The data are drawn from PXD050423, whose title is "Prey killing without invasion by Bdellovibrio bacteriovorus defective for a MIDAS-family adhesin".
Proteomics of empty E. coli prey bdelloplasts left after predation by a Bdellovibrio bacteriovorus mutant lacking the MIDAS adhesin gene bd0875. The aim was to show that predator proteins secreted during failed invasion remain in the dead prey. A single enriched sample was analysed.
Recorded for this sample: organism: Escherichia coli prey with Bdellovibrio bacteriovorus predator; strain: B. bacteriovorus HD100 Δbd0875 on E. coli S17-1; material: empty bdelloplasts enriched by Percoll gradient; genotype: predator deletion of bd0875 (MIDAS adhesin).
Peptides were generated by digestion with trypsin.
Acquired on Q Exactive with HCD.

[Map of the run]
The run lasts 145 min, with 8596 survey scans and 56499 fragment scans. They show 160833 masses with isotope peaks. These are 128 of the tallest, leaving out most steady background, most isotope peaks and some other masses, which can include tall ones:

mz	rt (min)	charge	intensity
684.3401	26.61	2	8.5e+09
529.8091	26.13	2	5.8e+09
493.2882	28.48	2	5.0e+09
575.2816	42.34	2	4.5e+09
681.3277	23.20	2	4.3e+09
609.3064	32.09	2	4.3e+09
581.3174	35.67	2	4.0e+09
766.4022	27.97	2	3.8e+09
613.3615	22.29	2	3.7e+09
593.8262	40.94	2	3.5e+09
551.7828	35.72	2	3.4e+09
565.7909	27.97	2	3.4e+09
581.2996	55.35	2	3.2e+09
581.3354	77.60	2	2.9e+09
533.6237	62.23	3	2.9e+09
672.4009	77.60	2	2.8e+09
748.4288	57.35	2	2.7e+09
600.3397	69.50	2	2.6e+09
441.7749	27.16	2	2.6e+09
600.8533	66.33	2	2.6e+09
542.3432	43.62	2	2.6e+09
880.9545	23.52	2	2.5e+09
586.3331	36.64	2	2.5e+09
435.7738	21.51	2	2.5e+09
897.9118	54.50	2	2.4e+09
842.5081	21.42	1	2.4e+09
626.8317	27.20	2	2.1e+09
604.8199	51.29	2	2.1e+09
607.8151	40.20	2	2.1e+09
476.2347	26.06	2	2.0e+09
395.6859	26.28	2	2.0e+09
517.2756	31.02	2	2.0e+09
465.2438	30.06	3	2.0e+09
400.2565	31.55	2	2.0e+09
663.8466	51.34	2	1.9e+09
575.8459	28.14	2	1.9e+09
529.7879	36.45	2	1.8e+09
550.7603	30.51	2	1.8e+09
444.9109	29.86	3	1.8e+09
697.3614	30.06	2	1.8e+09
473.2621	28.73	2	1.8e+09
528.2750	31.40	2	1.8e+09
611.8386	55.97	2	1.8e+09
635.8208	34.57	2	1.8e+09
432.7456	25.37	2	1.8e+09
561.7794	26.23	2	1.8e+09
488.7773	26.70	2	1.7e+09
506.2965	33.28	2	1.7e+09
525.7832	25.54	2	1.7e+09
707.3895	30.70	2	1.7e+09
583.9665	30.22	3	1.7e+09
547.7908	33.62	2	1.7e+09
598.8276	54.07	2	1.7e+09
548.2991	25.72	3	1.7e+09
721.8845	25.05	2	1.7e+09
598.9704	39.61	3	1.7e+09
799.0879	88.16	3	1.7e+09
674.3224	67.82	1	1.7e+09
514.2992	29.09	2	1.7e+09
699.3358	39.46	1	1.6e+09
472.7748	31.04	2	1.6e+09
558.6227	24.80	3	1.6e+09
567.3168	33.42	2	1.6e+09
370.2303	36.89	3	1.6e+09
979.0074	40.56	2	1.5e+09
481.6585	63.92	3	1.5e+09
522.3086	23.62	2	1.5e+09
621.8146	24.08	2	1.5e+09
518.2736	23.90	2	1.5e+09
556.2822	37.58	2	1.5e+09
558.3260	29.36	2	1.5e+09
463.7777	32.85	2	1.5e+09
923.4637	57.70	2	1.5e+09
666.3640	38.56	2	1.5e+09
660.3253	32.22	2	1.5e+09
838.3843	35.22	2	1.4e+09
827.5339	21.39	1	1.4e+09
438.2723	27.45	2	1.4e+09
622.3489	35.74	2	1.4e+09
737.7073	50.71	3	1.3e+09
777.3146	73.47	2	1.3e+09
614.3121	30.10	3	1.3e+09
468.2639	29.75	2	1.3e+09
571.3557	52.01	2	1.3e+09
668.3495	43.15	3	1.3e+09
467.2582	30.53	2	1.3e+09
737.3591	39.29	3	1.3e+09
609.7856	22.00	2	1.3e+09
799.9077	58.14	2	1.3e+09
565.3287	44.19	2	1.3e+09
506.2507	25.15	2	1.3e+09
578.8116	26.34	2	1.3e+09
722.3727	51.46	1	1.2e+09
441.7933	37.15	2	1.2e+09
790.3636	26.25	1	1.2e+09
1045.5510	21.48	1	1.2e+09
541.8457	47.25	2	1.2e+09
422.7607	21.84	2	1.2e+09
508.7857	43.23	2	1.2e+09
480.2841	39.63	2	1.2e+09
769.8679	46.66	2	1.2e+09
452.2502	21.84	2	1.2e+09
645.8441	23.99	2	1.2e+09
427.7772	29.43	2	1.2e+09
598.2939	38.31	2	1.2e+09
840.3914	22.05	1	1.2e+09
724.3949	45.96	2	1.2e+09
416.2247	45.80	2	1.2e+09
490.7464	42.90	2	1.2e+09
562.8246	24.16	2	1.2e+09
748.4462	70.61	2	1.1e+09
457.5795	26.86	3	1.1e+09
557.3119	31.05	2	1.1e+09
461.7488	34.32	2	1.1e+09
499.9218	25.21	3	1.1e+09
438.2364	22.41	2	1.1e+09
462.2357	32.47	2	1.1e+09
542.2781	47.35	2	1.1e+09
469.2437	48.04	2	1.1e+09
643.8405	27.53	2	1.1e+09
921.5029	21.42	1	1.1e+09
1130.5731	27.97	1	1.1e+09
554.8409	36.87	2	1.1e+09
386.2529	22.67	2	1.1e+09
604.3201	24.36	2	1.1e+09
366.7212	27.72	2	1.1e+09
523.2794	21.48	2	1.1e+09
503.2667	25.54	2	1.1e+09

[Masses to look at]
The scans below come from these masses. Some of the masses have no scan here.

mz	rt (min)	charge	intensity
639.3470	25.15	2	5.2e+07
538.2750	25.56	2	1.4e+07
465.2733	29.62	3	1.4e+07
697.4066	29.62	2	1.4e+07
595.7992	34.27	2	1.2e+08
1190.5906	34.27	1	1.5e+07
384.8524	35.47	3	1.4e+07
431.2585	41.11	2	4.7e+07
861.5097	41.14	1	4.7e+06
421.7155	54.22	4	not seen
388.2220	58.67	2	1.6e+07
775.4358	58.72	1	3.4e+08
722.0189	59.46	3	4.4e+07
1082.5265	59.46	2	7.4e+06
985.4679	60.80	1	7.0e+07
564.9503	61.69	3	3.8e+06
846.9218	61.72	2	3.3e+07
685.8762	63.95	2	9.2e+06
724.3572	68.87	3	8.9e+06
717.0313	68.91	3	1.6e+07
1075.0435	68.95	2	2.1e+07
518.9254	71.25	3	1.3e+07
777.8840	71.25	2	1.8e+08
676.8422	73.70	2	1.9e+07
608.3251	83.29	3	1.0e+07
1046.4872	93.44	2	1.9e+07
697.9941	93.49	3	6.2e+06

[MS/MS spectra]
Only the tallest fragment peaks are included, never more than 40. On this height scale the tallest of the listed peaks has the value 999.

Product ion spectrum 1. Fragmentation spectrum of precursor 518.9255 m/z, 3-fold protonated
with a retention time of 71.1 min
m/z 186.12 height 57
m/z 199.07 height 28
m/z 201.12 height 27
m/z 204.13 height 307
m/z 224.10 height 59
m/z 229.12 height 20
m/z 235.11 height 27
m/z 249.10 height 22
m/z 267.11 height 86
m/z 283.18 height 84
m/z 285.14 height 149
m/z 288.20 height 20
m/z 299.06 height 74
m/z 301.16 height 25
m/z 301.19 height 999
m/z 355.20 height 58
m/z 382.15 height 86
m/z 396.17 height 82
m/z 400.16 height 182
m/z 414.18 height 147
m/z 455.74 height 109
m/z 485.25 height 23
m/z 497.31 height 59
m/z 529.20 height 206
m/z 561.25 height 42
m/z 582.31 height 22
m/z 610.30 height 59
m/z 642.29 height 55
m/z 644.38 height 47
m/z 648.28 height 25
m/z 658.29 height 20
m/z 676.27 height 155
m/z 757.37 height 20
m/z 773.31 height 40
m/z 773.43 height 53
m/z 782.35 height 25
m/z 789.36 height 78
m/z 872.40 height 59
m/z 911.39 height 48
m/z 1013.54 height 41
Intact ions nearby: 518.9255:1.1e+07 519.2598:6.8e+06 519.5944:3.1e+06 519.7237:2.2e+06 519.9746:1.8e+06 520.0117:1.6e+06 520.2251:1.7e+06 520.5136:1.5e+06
Peptide call: (-17.03)-QSALDFHEFPVPGK
Confidence: near certain, 99%
Peak assignments: y2-H2O+ at 186.12; b2+ at 199.07; internal-LD-CO at 201.12; y2+ at 204.13; internal-LD at 229.12; internal-HE-H2O at 249.10; internal-HE at 267.11; y3-H2O+ at 283.18; internal-FH at 285.14; y3+ at 301.19; internal-FHE-H2O at 396.17; internal-DFH at 400.16; internal-FHE at 414.18; y8++ at 455.74; y5+ at 497.31; internal-DFHE at 529.20; internal-FHEF at 561.25; y6+ at 644.38; b7+ at 782.35; b8+ at 911.39

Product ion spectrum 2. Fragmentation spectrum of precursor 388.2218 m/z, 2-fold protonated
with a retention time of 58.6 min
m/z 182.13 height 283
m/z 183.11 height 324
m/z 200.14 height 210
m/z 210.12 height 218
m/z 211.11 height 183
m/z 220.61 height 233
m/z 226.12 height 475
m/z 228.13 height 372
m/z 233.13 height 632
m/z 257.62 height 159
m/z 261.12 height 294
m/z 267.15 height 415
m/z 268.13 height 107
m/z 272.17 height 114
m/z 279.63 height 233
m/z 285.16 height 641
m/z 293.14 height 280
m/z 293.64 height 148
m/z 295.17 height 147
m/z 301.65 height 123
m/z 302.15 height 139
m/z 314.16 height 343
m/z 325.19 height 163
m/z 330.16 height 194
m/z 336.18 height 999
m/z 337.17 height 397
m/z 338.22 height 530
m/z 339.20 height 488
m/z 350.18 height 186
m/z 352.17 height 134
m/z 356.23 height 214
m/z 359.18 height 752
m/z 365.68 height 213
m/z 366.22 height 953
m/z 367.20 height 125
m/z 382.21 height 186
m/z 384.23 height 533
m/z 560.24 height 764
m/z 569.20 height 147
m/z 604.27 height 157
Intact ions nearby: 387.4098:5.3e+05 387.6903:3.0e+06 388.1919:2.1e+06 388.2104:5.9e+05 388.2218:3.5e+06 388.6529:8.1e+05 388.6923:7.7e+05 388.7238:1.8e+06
Peptide call: QVGVPYI
Confidence: very likely, 90%
Peak assignments: a2+ at 200.14; b2-H2O+ at 210.12; b2-NH3+ at 211.11; b2+ at 228.13; b3-H2O+ at 267.15; b3-NH3+ at 268.13; b3+ at 285.16; y2+ at 295.17; a4+ at 356.23; b4-H2O+ at 366.22; b4-NH3+ at 367.20; b4+ at 384.23

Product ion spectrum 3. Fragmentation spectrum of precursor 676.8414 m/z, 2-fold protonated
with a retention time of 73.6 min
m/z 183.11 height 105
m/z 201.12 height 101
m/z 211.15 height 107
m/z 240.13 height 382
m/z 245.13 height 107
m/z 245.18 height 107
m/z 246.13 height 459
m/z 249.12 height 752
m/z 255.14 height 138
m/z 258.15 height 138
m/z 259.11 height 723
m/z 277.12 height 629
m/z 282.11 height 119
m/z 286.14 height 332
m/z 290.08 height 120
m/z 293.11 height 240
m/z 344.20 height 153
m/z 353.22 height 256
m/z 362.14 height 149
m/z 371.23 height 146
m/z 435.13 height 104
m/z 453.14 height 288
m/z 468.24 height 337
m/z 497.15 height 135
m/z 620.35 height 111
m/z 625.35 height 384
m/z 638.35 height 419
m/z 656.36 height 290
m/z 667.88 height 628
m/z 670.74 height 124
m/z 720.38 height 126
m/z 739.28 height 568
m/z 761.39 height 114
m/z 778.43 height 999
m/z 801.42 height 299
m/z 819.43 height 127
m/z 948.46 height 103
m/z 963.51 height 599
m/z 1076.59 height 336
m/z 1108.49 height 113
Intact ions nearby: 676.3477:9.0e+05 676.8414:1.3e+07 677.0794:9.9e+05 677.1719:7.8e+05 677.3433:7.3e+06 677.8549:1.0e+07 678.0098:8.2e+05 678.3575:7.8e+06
Peptide call: EKLDGLYEC(+57.02)IL
Confidence: near certain, 99%
Peak assignments: b2-H2O+ at 240.13; y2+ at 245.18; b2+ at 258.15; internal-LDG at 286.14; b3-H2O+ at 353.22; b3+ at 371.23; internal-YEC(+57.02)-H2O at 435.13; internal-YEC(+57.02) at 453.14; b4-H2O+ at 468.24; b6-H2O+ at 638.35; b6+ at 656.36; b7-H2O+ at 801.42; b7+ at 819.43; b8+ at 948.46; b9+ at 1108.49

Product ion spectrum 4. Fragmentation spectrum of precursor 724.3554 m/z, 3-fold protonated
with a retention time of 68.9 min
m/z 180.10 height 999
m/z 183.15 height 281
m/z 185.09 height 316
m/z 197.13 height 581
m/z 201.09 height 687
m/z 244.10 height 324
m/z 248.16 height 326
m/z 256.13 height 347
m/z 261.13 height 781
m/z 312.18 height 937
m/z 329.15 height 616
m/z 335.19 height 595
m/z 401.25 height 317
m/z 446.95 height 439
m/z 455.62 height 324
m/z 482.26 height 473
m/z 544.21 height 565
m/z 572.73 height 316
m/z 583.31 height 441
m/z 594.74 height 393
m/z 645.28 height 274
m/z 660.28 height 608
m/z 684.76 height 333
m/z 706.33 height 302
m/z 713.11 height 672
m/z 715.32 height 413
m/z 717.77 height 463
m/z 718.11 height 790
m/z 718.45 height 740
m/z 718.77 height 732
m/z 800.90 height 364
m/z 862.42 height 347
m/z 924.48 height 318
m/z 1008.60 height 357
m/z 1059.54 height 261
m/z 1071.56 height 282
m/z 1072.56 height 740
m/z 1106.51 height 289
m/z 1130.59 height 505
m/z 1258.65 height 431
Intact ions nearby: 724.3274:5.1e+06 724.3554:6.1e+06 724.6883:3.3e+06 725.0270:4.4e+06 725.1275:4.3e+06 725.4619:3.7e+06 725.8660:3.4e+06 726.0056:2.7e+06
Peptide call: unidentified

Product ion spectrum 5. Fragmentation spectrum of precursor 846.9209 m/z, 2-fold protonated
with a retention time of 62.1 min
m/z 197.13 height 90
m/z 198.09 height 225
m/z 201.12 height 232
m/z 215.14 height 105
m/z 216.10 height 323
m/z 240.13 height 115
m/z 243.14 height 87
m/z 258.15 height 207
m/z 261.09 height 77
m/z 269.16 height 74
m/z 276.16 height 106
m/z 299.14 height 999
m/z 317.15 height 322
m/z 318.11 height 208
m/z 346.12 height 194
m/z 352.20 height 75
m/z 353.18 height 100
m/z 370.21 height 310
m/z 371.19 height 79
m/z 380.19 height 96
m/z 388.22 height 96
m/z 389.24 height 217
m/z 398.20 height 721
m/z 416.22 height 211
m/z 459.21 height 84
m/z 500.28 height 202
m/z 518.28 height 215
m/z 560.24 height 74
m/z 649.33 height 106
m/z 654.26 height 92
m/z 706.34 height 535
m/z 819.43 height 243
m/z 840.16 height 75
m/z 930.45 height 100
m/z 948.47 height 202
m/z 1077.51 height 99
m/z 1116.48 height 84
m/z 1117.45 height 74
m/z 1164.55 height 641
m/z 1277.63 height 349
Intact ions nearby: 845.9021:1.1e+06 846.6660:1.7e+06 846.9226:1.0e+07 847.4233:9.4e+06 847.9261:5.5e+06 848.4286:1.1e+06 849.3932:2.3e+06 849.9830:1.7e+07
Peptide call: TGGTVISEEIGMELEK
Confidence: near certain, 99%
Peak assignments: b3-H2O+ at 198.09; internal-TV at 201.12; internal-EI-CO at 215.14; b3+ at 216.10; internal-EI at 243.14; y2-H2O+ at 258.15; internal-ME at 261.09; y2+ at 276.16; b4-H2O+ at 299.14; b4+ at 317.15; internal-GME at 318.11; internal-SEE at 346.12; a5+ at 388.22; y3+ at 389.24; b5-H2O+ at 398.20; b5+ at 416.22; internal-ISEE at 459.21; y4-H2O+ at 500.28; y4+ at 518.28; y5+ at 649.33; y6+ at 706.34; y7+ at 819.43; y8-H2O+ at 930.45; y8+ at 948.47; y9+ at 1077.51; y10+ at 1164.55; y11+ at 1277.63

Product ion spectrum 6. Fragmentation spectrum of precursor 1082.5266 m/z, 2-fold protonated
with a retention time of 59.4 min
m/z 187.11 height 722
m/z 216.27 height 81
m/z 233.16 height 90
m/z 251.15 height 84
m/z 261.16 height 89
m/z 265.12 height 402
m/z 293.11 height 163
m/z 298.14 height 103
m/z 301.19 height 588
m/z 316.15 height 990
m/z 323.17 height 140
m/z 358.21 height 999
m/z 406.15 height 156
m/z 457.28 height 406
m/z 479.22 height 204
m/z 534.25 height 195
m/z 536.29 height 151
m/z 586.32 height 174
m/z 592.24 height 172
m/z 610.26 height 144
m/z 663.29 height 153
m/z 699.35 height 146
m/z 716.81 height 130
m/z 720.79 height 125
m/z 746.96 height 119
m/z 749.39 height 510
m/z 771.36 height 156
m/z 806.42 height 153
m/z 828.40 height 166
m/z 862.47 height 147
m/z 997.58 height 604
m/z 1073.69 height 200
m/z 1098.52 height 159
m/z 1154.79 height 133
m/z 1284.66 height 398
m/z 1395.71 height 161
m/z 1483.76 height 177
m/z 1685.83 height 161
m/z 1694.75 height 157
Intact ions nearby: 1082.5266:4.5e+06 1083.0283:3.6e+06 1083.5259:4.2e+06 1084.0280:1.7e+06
Peptide call: SVEYMAAQGVEHLYEVGPGK
Confidence: near certain, 99%
Peak assignments: b2+ at 187.11; internal-HL at 251.15; internal-EY-CO at 265.12; internal-EY at 293.11; b3-H2O+ at 298.14; y3+ at 301.19; b3+ at 316.15; y4+ at 358.21; y5+ at 457.28; b4+ at 479.22; y6+ at 586.32; b5-H2O+ at 592.24; b5+ at 610.26; b6-H2O+ at 663.29; y7+ at 749.39; y8+ at 862.47; y12+ at 1284.66; y13-NH3+ at 1395.71; y14+ at 1483.76; y16+ at 1685.83

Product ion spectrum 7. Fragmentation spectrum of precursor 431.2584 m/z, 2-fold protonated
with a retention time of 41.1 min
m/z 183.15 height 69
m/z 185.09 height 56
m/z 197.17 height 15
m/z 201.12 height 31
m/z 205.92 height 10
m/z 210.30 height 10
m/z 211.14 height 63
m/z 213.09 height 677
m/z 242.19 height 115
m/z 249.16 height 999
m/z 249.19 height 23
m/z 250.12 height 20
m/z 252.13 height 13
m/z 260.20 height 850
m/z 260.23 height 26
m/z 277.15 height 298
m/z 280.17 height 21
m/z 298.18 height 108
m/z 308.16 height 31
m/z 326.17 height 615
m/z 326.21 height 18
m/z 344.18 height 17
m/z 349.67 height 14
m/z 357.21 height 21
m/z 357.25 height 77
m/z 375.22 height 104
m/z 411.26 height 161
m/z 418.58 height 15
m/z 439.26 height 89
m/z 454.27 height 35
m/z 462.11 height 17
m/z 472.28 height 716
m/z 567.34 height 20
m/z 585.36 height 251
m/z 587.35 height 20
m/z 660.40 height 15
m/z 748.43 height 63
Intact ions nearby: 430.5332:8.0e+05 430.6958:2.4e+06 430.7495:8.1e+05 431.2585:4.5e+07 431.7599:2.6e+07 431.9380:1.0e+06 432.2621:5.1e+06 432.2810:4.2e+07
Peptide call: LYLPDIK
Confidence: near certain, 99%
Peak assignments: internal-LP-CO at 183.15; internal-PD-CO at 185.09; internal-LP at 211.14; internal-PD at 213.09; y2-H2O+ at 242.19; a2+ at 249.16; y2+ at 260.20; b2+ at 277.15; internal-LPD at 326.17; y3-H2O+ at 357.21; y3+ at 375.22; internal-LPDI at 439.26; y4-H2O+ at 454.27; y4+ at 472.28; y5+ at 585.36; y6+ at 748.43

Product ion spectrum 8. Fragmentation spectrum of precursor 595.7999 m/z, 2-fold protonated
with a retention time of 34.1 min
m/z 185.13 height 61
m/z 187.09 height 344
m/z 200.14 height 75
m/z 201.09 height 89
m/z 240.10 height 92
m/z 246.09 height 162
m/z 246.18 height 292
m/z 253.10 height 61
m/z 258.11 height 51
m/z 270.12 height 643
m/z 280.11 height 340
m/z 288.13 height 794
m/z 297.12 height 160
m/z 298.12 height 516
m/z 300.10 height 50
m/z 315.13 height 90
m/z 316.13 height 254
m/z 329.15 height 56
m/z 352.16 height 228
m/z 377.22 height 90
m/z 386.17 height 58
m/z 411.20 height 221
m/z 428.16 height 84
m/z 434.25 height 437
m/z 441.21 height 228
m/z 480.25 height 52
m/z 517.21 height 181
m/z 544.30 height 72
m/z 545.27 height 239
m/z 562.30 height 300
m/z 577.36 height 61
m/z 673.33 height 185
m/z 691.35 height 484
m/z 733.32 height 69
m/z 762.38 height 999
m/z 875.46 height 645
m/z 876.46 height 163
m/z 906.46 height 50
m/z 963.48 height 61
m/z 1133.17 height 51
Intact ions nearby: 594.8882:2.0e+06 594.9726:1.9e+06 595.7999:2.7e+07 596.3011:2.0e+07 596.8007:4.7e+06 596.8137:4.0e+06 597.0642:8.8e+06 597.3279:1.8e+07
Peptide call: EWLAEQGMVK
Confidence: near certain, 99%
Peak assignments: internal-LA at 185.13; internal-AE at 201.09; internal-EQ-H2O at 240.10; y2+ at 246.18; internal-EQ at 258.11; a2+ at 288.13; internal-EQG-H2O at 297.12; b2-H2O+ at 298.12; internal-EQG at 315.13; b2+ at 316.13; internal-AEQ at 329.15; y3+ at 377.22; internal-AEQG at 386.17; b3-H2O+ at 411.20; y4+ at 434.25; y5-NH3+ at 545.27; y5+ at 562.30; y6-H2O+ at 673.33; y6+ at 691.35; y7+ at 762.38; y8+ at 875.46

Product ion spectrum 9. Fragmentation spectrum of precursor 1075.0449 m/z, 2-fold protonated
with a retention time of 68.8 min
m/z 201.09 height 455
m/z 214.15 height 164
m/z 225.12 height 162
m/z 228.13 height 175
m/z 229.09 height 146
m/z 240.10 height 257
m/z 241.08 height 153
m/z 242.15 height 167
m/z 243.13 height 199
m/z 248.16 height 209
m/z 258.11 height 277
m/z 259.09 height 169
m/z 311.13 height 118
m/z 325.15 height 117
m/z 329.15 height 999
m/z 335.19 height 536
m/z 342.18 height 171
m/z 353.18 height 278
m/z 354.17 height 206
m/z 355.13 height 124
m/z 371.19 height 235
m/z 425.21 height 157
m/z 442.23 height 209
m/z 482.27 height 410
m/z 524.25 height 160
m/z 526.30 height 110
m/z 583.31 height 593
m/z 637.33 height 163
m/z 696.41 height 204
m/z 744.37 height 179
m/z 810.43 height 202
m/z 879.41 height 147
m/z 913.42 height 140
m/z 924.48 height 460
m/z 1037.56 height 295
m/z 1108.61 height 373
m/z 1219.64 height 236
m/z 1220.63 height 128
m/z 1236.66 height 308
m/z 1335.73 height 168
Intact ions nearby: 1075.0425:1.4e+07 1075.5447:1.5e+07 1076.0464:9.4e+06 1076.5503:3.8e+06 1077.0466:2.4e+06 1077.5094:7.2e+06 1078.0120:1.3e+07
Peptide call: AEQLEENVQALNNLTFSTK
Confidence: near certain, 99%
Peak assignments: b2+ at 201.09; internal-QL-CO at 214.15; internal-LE-H2O at 225.12; internal-VQ at 228.13; internal-NN at 229.09; internal-EQ-H2O at 240.10; internal-EE-H2O at 241.08; internal-QL at 242.15; internal-LE at 243.13; y2+ at 248.16; internal-EQ at 258.11; internal-EE at 259.09; b3-H2O+ at 311.13; b3+ at 329.15; y3+ at 335.19; internal-NVQ at 342.18; internal-EQL-H2O at 353.18; internal-EQL at 371.19; b4-NH3+ at 425.21; b4+ at 442.23; y4+ at 482.27; y5+ at 583.31; y7+ at 810.43; b8+ at 913.42; y8+ at 924.48; y9+ at 1037.56; y10+ at 1108.61; y11-NH3+ at 1219.64; y11+ at 1236.66; y12+ at 1335.73

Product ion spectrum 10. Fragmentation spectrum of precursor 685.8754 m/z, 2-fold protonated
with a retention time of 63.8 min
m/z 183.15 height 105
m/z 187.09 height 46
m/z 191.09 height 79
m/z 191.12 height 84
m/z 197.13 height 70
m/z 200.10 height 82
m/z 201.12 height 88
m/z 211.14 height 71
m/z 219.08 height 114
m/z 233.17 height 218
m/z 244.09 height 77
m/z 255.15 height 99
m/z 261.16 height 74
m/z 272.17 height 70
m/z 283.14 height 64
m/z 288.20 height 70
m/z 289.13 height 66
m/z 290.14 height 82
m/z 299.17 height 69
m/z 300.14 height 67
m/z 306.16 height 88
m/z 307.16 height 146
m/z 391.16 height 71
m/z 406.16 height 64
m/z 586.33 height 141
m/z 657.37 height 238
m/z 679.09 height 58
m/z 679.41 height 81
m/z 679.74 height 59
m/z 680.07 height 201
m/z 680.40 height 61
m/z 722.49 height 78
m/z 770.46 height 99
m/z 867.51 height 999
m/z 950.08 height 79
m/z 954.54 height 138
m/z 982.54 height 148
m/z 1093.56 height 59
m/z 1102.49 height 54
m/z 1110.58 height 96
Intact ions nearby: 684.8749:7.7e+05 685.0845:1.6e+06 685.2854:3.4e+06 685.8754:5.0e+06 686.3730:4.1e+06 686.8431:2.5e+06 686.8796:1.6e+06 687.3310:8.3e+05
Peptide call: IFQDPLASLNPR
Confidence: near certain, 99%
Peak assignments: internal-PL-CO at 183.15; internal-SL at 201.12; internal-PL at 211.14; a2+ at 233.17; internal-QD at 244.09; y2-NH3+ at 255.15; b2+ at 261.16; y2+ at 272.17; internal-FQD at 391.16; y5+ at 586.33; y6+ at 657.37; y7+ at 770.46; y8+ at 867.51; y9+ at 982.54; y10-NH3+ at 1093.56; y10+ at 1110.58

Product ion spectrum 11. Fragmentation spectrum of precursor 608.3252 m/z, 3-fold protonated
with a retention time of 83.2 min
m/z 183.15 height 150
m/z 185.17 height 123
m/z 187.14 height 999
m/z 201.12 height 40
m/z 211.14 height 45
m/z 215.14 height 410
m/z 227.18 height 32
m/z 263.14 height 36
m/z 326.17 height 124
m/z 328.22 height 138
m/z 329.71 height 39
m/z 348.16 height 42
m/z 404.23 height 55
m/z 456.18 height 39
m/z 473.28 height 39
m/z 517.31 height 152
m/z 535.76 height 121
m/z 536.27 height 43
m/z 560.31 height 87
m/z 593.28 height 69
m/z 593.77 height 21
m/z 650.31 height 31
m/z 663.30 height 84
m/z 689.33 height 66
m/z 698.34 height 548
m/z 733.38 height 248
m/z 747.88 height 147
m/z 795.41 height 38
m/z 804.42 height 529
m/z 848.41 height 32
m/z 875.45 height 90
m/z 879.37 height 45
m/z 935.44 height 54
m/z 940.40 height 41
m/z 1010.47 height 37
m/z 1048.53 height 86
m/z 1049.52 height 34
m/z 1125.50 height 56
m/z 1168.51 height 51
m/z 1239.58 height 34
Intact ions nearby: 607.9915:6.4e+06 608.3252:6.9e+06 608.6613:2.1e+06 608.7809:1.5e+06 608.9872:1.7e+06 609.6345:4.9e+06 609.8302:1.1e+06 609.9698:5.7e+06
Peptide call: LTLTM(+15.99)PETMSIERRK via the M+1 peak
Confidence: long shot, 25%
Lower-ranked matches: LTLTMPETM(+15.99)SIERRK via the M+1 peak (long shot, 20%)
The doubt is over which residue is modified.
Peak assignments, assuming the first: a2+ at 187.14; internal-SI at 201.12; b2+ at 215.14; b3+ at 328.22; y12++ at 747.88; y13-H2O++ at 795.41; y13++ at 804.42

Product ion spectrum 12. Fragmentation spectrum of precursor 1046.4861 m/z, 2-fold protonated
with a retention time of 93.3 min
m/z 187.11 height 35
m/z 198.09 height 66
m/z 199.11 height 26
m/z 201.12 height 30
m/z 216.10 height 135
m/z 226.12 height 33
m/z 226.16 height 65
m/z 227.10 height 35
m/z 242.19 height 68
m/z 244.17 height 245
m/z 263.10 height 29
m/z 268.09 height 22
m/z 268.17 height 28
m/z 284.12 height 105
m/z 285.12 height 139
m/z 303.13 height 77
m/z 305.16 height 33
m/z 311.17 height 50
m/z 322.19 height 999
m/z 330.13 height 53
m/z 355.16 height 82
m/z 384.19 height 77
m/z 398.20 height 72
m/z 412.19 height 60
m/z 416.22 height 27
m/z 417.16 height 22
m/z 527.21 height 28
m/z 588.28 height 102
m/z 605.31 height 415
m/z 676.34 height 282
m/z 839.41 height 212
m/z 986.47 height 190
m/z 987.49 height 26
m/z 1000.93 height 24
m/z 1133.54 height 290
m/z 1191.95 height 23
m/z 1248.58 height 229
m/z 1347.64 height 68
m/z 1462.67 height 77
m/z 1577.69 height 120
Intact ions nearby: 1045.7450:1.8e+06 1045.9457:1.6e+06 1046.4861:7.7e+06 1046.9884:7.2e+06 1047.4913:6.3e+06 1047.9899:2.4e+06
Peptide call: ISQSVDDVDFFYAPADFR
Confidence: near certain, 99%
Peak assignments: internal-SV at 187.11; internal-SQ-H2O at 198.09; b2+ at 201.12; internal-SQ at 216.10; internal-DF at 263.10; internal-PAD at 284.12; internal-SQS-H2O at 285.12; internal-SQS at 303.13; y2-NH3+ at 305.16; b3-H2O+ at 311.17; y2+ at 322.19; internal-VDD at 330.13; internal-APAD at 355.16; b4-H2O+ at 398.20; b4+ at 416.22; internal-SVDD at 417.16; y5-NH3+ at 588.28; y5+ at 605.31; y6+ at 676.34; y7+ at 839.41; y8+ at 986.47; y9+ at 1133.54; y10+ at 1248.58; y11+ at 1347.64; y12+ at 1462.67; y13+ at 1577.69

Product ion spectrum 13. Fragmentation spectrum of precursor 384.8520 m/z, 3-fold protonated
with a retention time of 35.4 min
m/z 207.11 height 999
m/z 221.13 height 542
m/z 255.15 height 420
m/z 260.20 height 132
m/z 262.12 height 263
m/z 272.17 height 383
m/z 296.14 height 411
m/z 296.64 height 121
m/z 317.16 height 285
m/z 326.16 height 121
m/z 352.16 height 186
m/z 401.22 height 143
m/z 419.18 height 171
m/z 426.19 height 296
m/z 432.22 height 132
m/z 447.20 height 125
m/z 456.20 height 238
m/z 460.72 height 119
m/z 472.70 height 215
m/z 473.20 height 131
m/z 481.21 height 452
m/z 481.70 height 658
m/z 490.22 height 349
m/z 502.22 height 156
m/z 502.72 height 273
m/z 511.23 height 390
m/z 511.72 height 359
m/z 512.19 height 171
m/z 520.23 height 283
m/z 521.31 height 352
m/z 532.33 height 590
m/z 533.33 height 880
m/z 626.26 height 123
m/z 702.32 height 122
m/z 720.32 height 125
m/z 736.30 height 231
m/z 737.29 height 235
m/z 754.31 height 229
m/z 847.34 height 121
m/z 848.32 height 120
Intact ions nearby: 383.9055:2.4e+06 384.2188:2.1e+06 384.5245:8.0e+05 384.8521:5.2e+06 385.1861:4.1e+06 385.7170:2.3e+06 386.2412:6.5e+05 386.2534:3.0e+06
Peptide call: LQMELVPER plus a calcium ion in place of two protons (+37.947 Da), site not determined
Confidence: long shot, 25%
Peak assignments: y3+ at 401.22; y7-H2O++ at 447.20; y7++ at 456.20; y8-H2O++ at 511.23; y8-NH3++ at 511.72; y8++ at 520.23

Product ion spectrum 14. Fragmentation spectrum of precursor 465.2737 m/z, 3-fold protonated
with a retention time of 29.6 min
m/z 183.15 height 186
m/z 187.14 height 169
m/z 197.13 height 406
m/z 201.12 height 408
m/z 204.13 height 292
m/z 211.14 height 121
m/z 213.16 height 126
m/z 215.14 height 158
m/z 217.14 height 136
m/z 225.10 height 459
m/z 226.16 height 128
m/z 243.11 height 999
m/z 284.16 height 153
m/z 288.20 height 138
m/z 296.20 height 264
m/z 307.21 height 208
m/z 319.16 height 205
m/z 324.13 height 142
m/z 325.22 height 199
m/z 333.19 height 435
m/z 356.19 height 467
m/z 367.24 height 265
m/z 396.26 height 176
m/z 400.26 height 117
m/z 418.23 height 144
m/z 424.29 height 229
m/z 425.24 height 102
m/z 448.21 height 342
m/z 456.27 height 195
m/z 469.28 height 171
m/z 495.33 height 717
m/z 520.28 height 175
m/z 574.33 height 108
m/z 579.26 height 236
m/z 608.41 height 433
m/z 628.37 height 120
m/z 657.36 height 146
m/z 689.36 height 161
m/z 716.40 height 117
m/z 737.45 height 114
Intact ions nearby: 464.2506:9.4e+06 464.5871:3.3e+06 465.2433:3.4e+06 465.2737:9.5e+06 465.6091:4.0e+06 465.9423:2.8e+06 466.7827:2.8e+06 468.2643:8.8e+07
Peptide call: KPVVALESTIISH
Confidence: near certain, 99%
Peak assignments: internal-TI-CO at 187.14; internal-PV at 197.13; internal-IS at 201.12; b4-NH3++ at 204.13; internal-TI at 215.14; y2-H2O+ at 225.10; b2+ at 226.16; y2+ at 243.11; b6-NH3++ at 296.20; b3-H2O+ at 307.21; b3+ at 325.22; y3+ at 356.19; internal-PVVA at 367.24; b4+ at 424.29; y4+ at 469.28; b5+ at 495.33; b6+ at 608.41; y6+ at 657.36; b7+ at 737.45

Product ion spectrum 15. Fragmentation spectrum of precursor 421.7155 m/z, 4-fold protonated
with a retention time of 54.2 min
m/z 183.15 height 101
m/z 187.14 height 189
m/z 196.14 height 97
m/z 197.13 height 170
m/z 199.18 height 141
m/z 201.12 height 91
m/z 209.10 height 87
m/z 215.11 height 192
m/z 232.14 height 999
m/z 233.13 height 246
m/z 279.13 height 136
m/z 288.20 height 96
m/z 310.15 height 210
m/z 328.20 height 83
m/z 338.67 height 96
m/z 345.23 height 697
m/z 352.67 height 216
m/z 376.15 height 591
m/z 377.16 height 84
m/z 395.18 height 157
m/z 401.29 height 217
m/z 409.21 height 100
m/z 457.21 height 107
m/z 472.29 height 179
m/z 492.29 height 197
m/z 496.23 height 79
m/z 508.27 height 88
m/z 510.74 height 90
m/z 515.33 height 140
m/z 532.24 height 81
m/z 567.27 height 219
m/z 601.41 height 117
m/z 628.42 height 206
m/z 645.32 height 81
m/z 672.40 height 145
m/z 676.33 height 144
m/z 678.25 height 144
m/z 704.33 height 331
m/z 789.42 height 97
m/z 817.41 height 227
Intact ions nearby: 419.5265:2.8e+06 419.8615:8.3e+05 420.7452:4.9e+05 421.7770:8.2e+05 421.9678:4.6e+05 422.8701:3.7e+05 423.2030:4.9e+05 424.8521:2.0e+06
Peptide call: TAHWAHLPYDFLGR
Confidence: near certain, 99%
Peak assignments: internal-AH at 209.10; y2-NH3+ at 215.11; y2+ at 232.14; b3+ at 310.15; y3-NH3+ at 328.20; y3+ at 345.23; b6++ at 352.67; internal-PYD at 376.15; internal-AHW at 395.18; b7++ at 409.21; y4+ at 492.29; b4+ at 496.23; internal-WAHL at 508.27; internal-HWAH at 532.24; b5+ at 567.27; a6+ at 676.33; b6+ at 704.33; a7+ at 789.42; b7+ at 817.41

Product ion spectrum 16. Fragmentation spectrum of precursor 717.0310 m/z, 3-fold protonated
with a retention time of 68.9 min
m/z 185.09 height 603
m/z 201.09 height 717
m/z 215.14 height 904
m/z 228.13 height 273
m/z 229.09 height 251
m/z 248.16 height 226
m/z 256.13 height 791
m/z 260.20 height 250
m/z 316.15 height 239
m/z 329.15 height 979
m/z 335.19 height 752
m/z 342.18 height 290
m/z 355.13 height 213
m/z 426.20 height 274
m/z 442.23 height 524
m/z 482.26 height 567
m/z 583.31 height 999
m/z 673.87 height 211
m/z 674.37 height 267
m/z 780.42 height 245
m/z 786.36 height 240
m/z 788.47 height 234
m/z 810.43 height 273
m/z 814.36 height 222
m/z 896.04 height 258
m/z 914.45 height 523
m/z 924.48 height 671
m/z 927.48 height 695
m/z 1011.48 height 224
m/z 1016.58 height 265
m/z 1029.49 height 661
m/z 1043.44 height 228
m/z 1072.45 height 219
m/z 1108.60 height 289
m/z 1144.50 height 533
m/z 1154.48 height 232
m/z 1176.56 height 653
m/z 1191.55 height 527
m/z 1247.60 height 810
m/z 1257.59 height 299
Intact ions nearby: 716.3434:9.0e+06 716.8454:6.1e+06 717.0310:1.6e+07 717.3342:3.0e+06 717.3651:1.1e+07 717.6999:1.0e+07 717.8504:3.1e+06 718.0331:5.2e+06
Same neutral mass as scan 9, at another charge and at about the same time. Shared peaks include scan 9's b4+, y2+, y3+, y4+, y5+, y7+, y8+ and y10+.
Peptide call: AEQLEENVQALNNLTFSTK
Confidence: near certain, 99%
Peak assignments: b2+ at 201.09; y2+ at 248.16; b3+ at 329.15; y3+ at 335.19; internal-NVQ at 342.18; b4+ at 442.23; y4+ at 482.26; y5+ at 583.31; a7+ at 786.36; y7+ at 810.43; b7+ at 814.36; y8+ at 924.48; y10+ at 1108.60

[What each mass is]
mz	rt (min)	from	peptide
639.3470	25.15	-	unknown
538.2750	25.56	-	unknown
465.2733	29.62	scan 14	KPVVALESTIISH
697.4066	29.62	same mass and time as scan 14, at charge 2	KPVVALESTIISH
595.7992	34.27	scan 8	EWLAEQGMVK
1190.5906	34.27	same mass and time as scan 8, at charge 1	EWLAEQGMVK
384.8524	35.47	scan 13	LQMELVPER with a calcium ion in place of two protons (+37.947 Da); the site is not settled (only a guess)
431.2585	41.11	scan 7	LYLPDIK
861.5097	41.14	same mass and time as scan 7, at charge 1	LYLPDIK
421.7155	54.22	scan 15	TAHWAHLPYDFLGR
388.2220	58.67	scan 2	QVGVPYI
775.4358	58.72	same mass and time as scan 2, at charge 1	QVGVPYI
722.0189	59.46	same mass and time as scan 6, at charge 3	SVEYMAAQGVEHLYEVGPGK
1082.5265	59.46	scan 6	SVEYMAAQGVEHLYEVGPGK
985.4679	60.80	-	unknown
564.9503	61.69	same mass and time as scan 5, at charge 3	TGGTVISEEIGMELEK
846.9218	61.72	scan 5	TGGTVISEEIGMELEK
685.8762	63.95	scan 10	IFQDPLASLNPR
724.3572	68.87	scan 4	unknown
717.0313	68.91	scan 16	AEQLEENVQALNNLTFSTK
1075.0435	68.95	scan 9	AEQLEENVQALNNLTFSTK
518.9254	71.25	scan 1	(-17.03)-QSALDFHEFPVPGK
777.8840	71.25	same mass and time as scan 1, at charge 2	(-17.03)-QSALDFHEFPVPGK
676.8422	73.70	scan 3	EKLDGLYEC(+57.02)IL
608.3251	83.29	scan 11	LTLTM(+15.99)PETMSIERRK via the M+1 peak (only a guess)
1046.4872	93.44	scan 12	ISQSVDDVDFFYAPADFR
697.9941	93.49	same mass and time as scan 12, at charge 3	ISQSVDDVDFFYAPADFR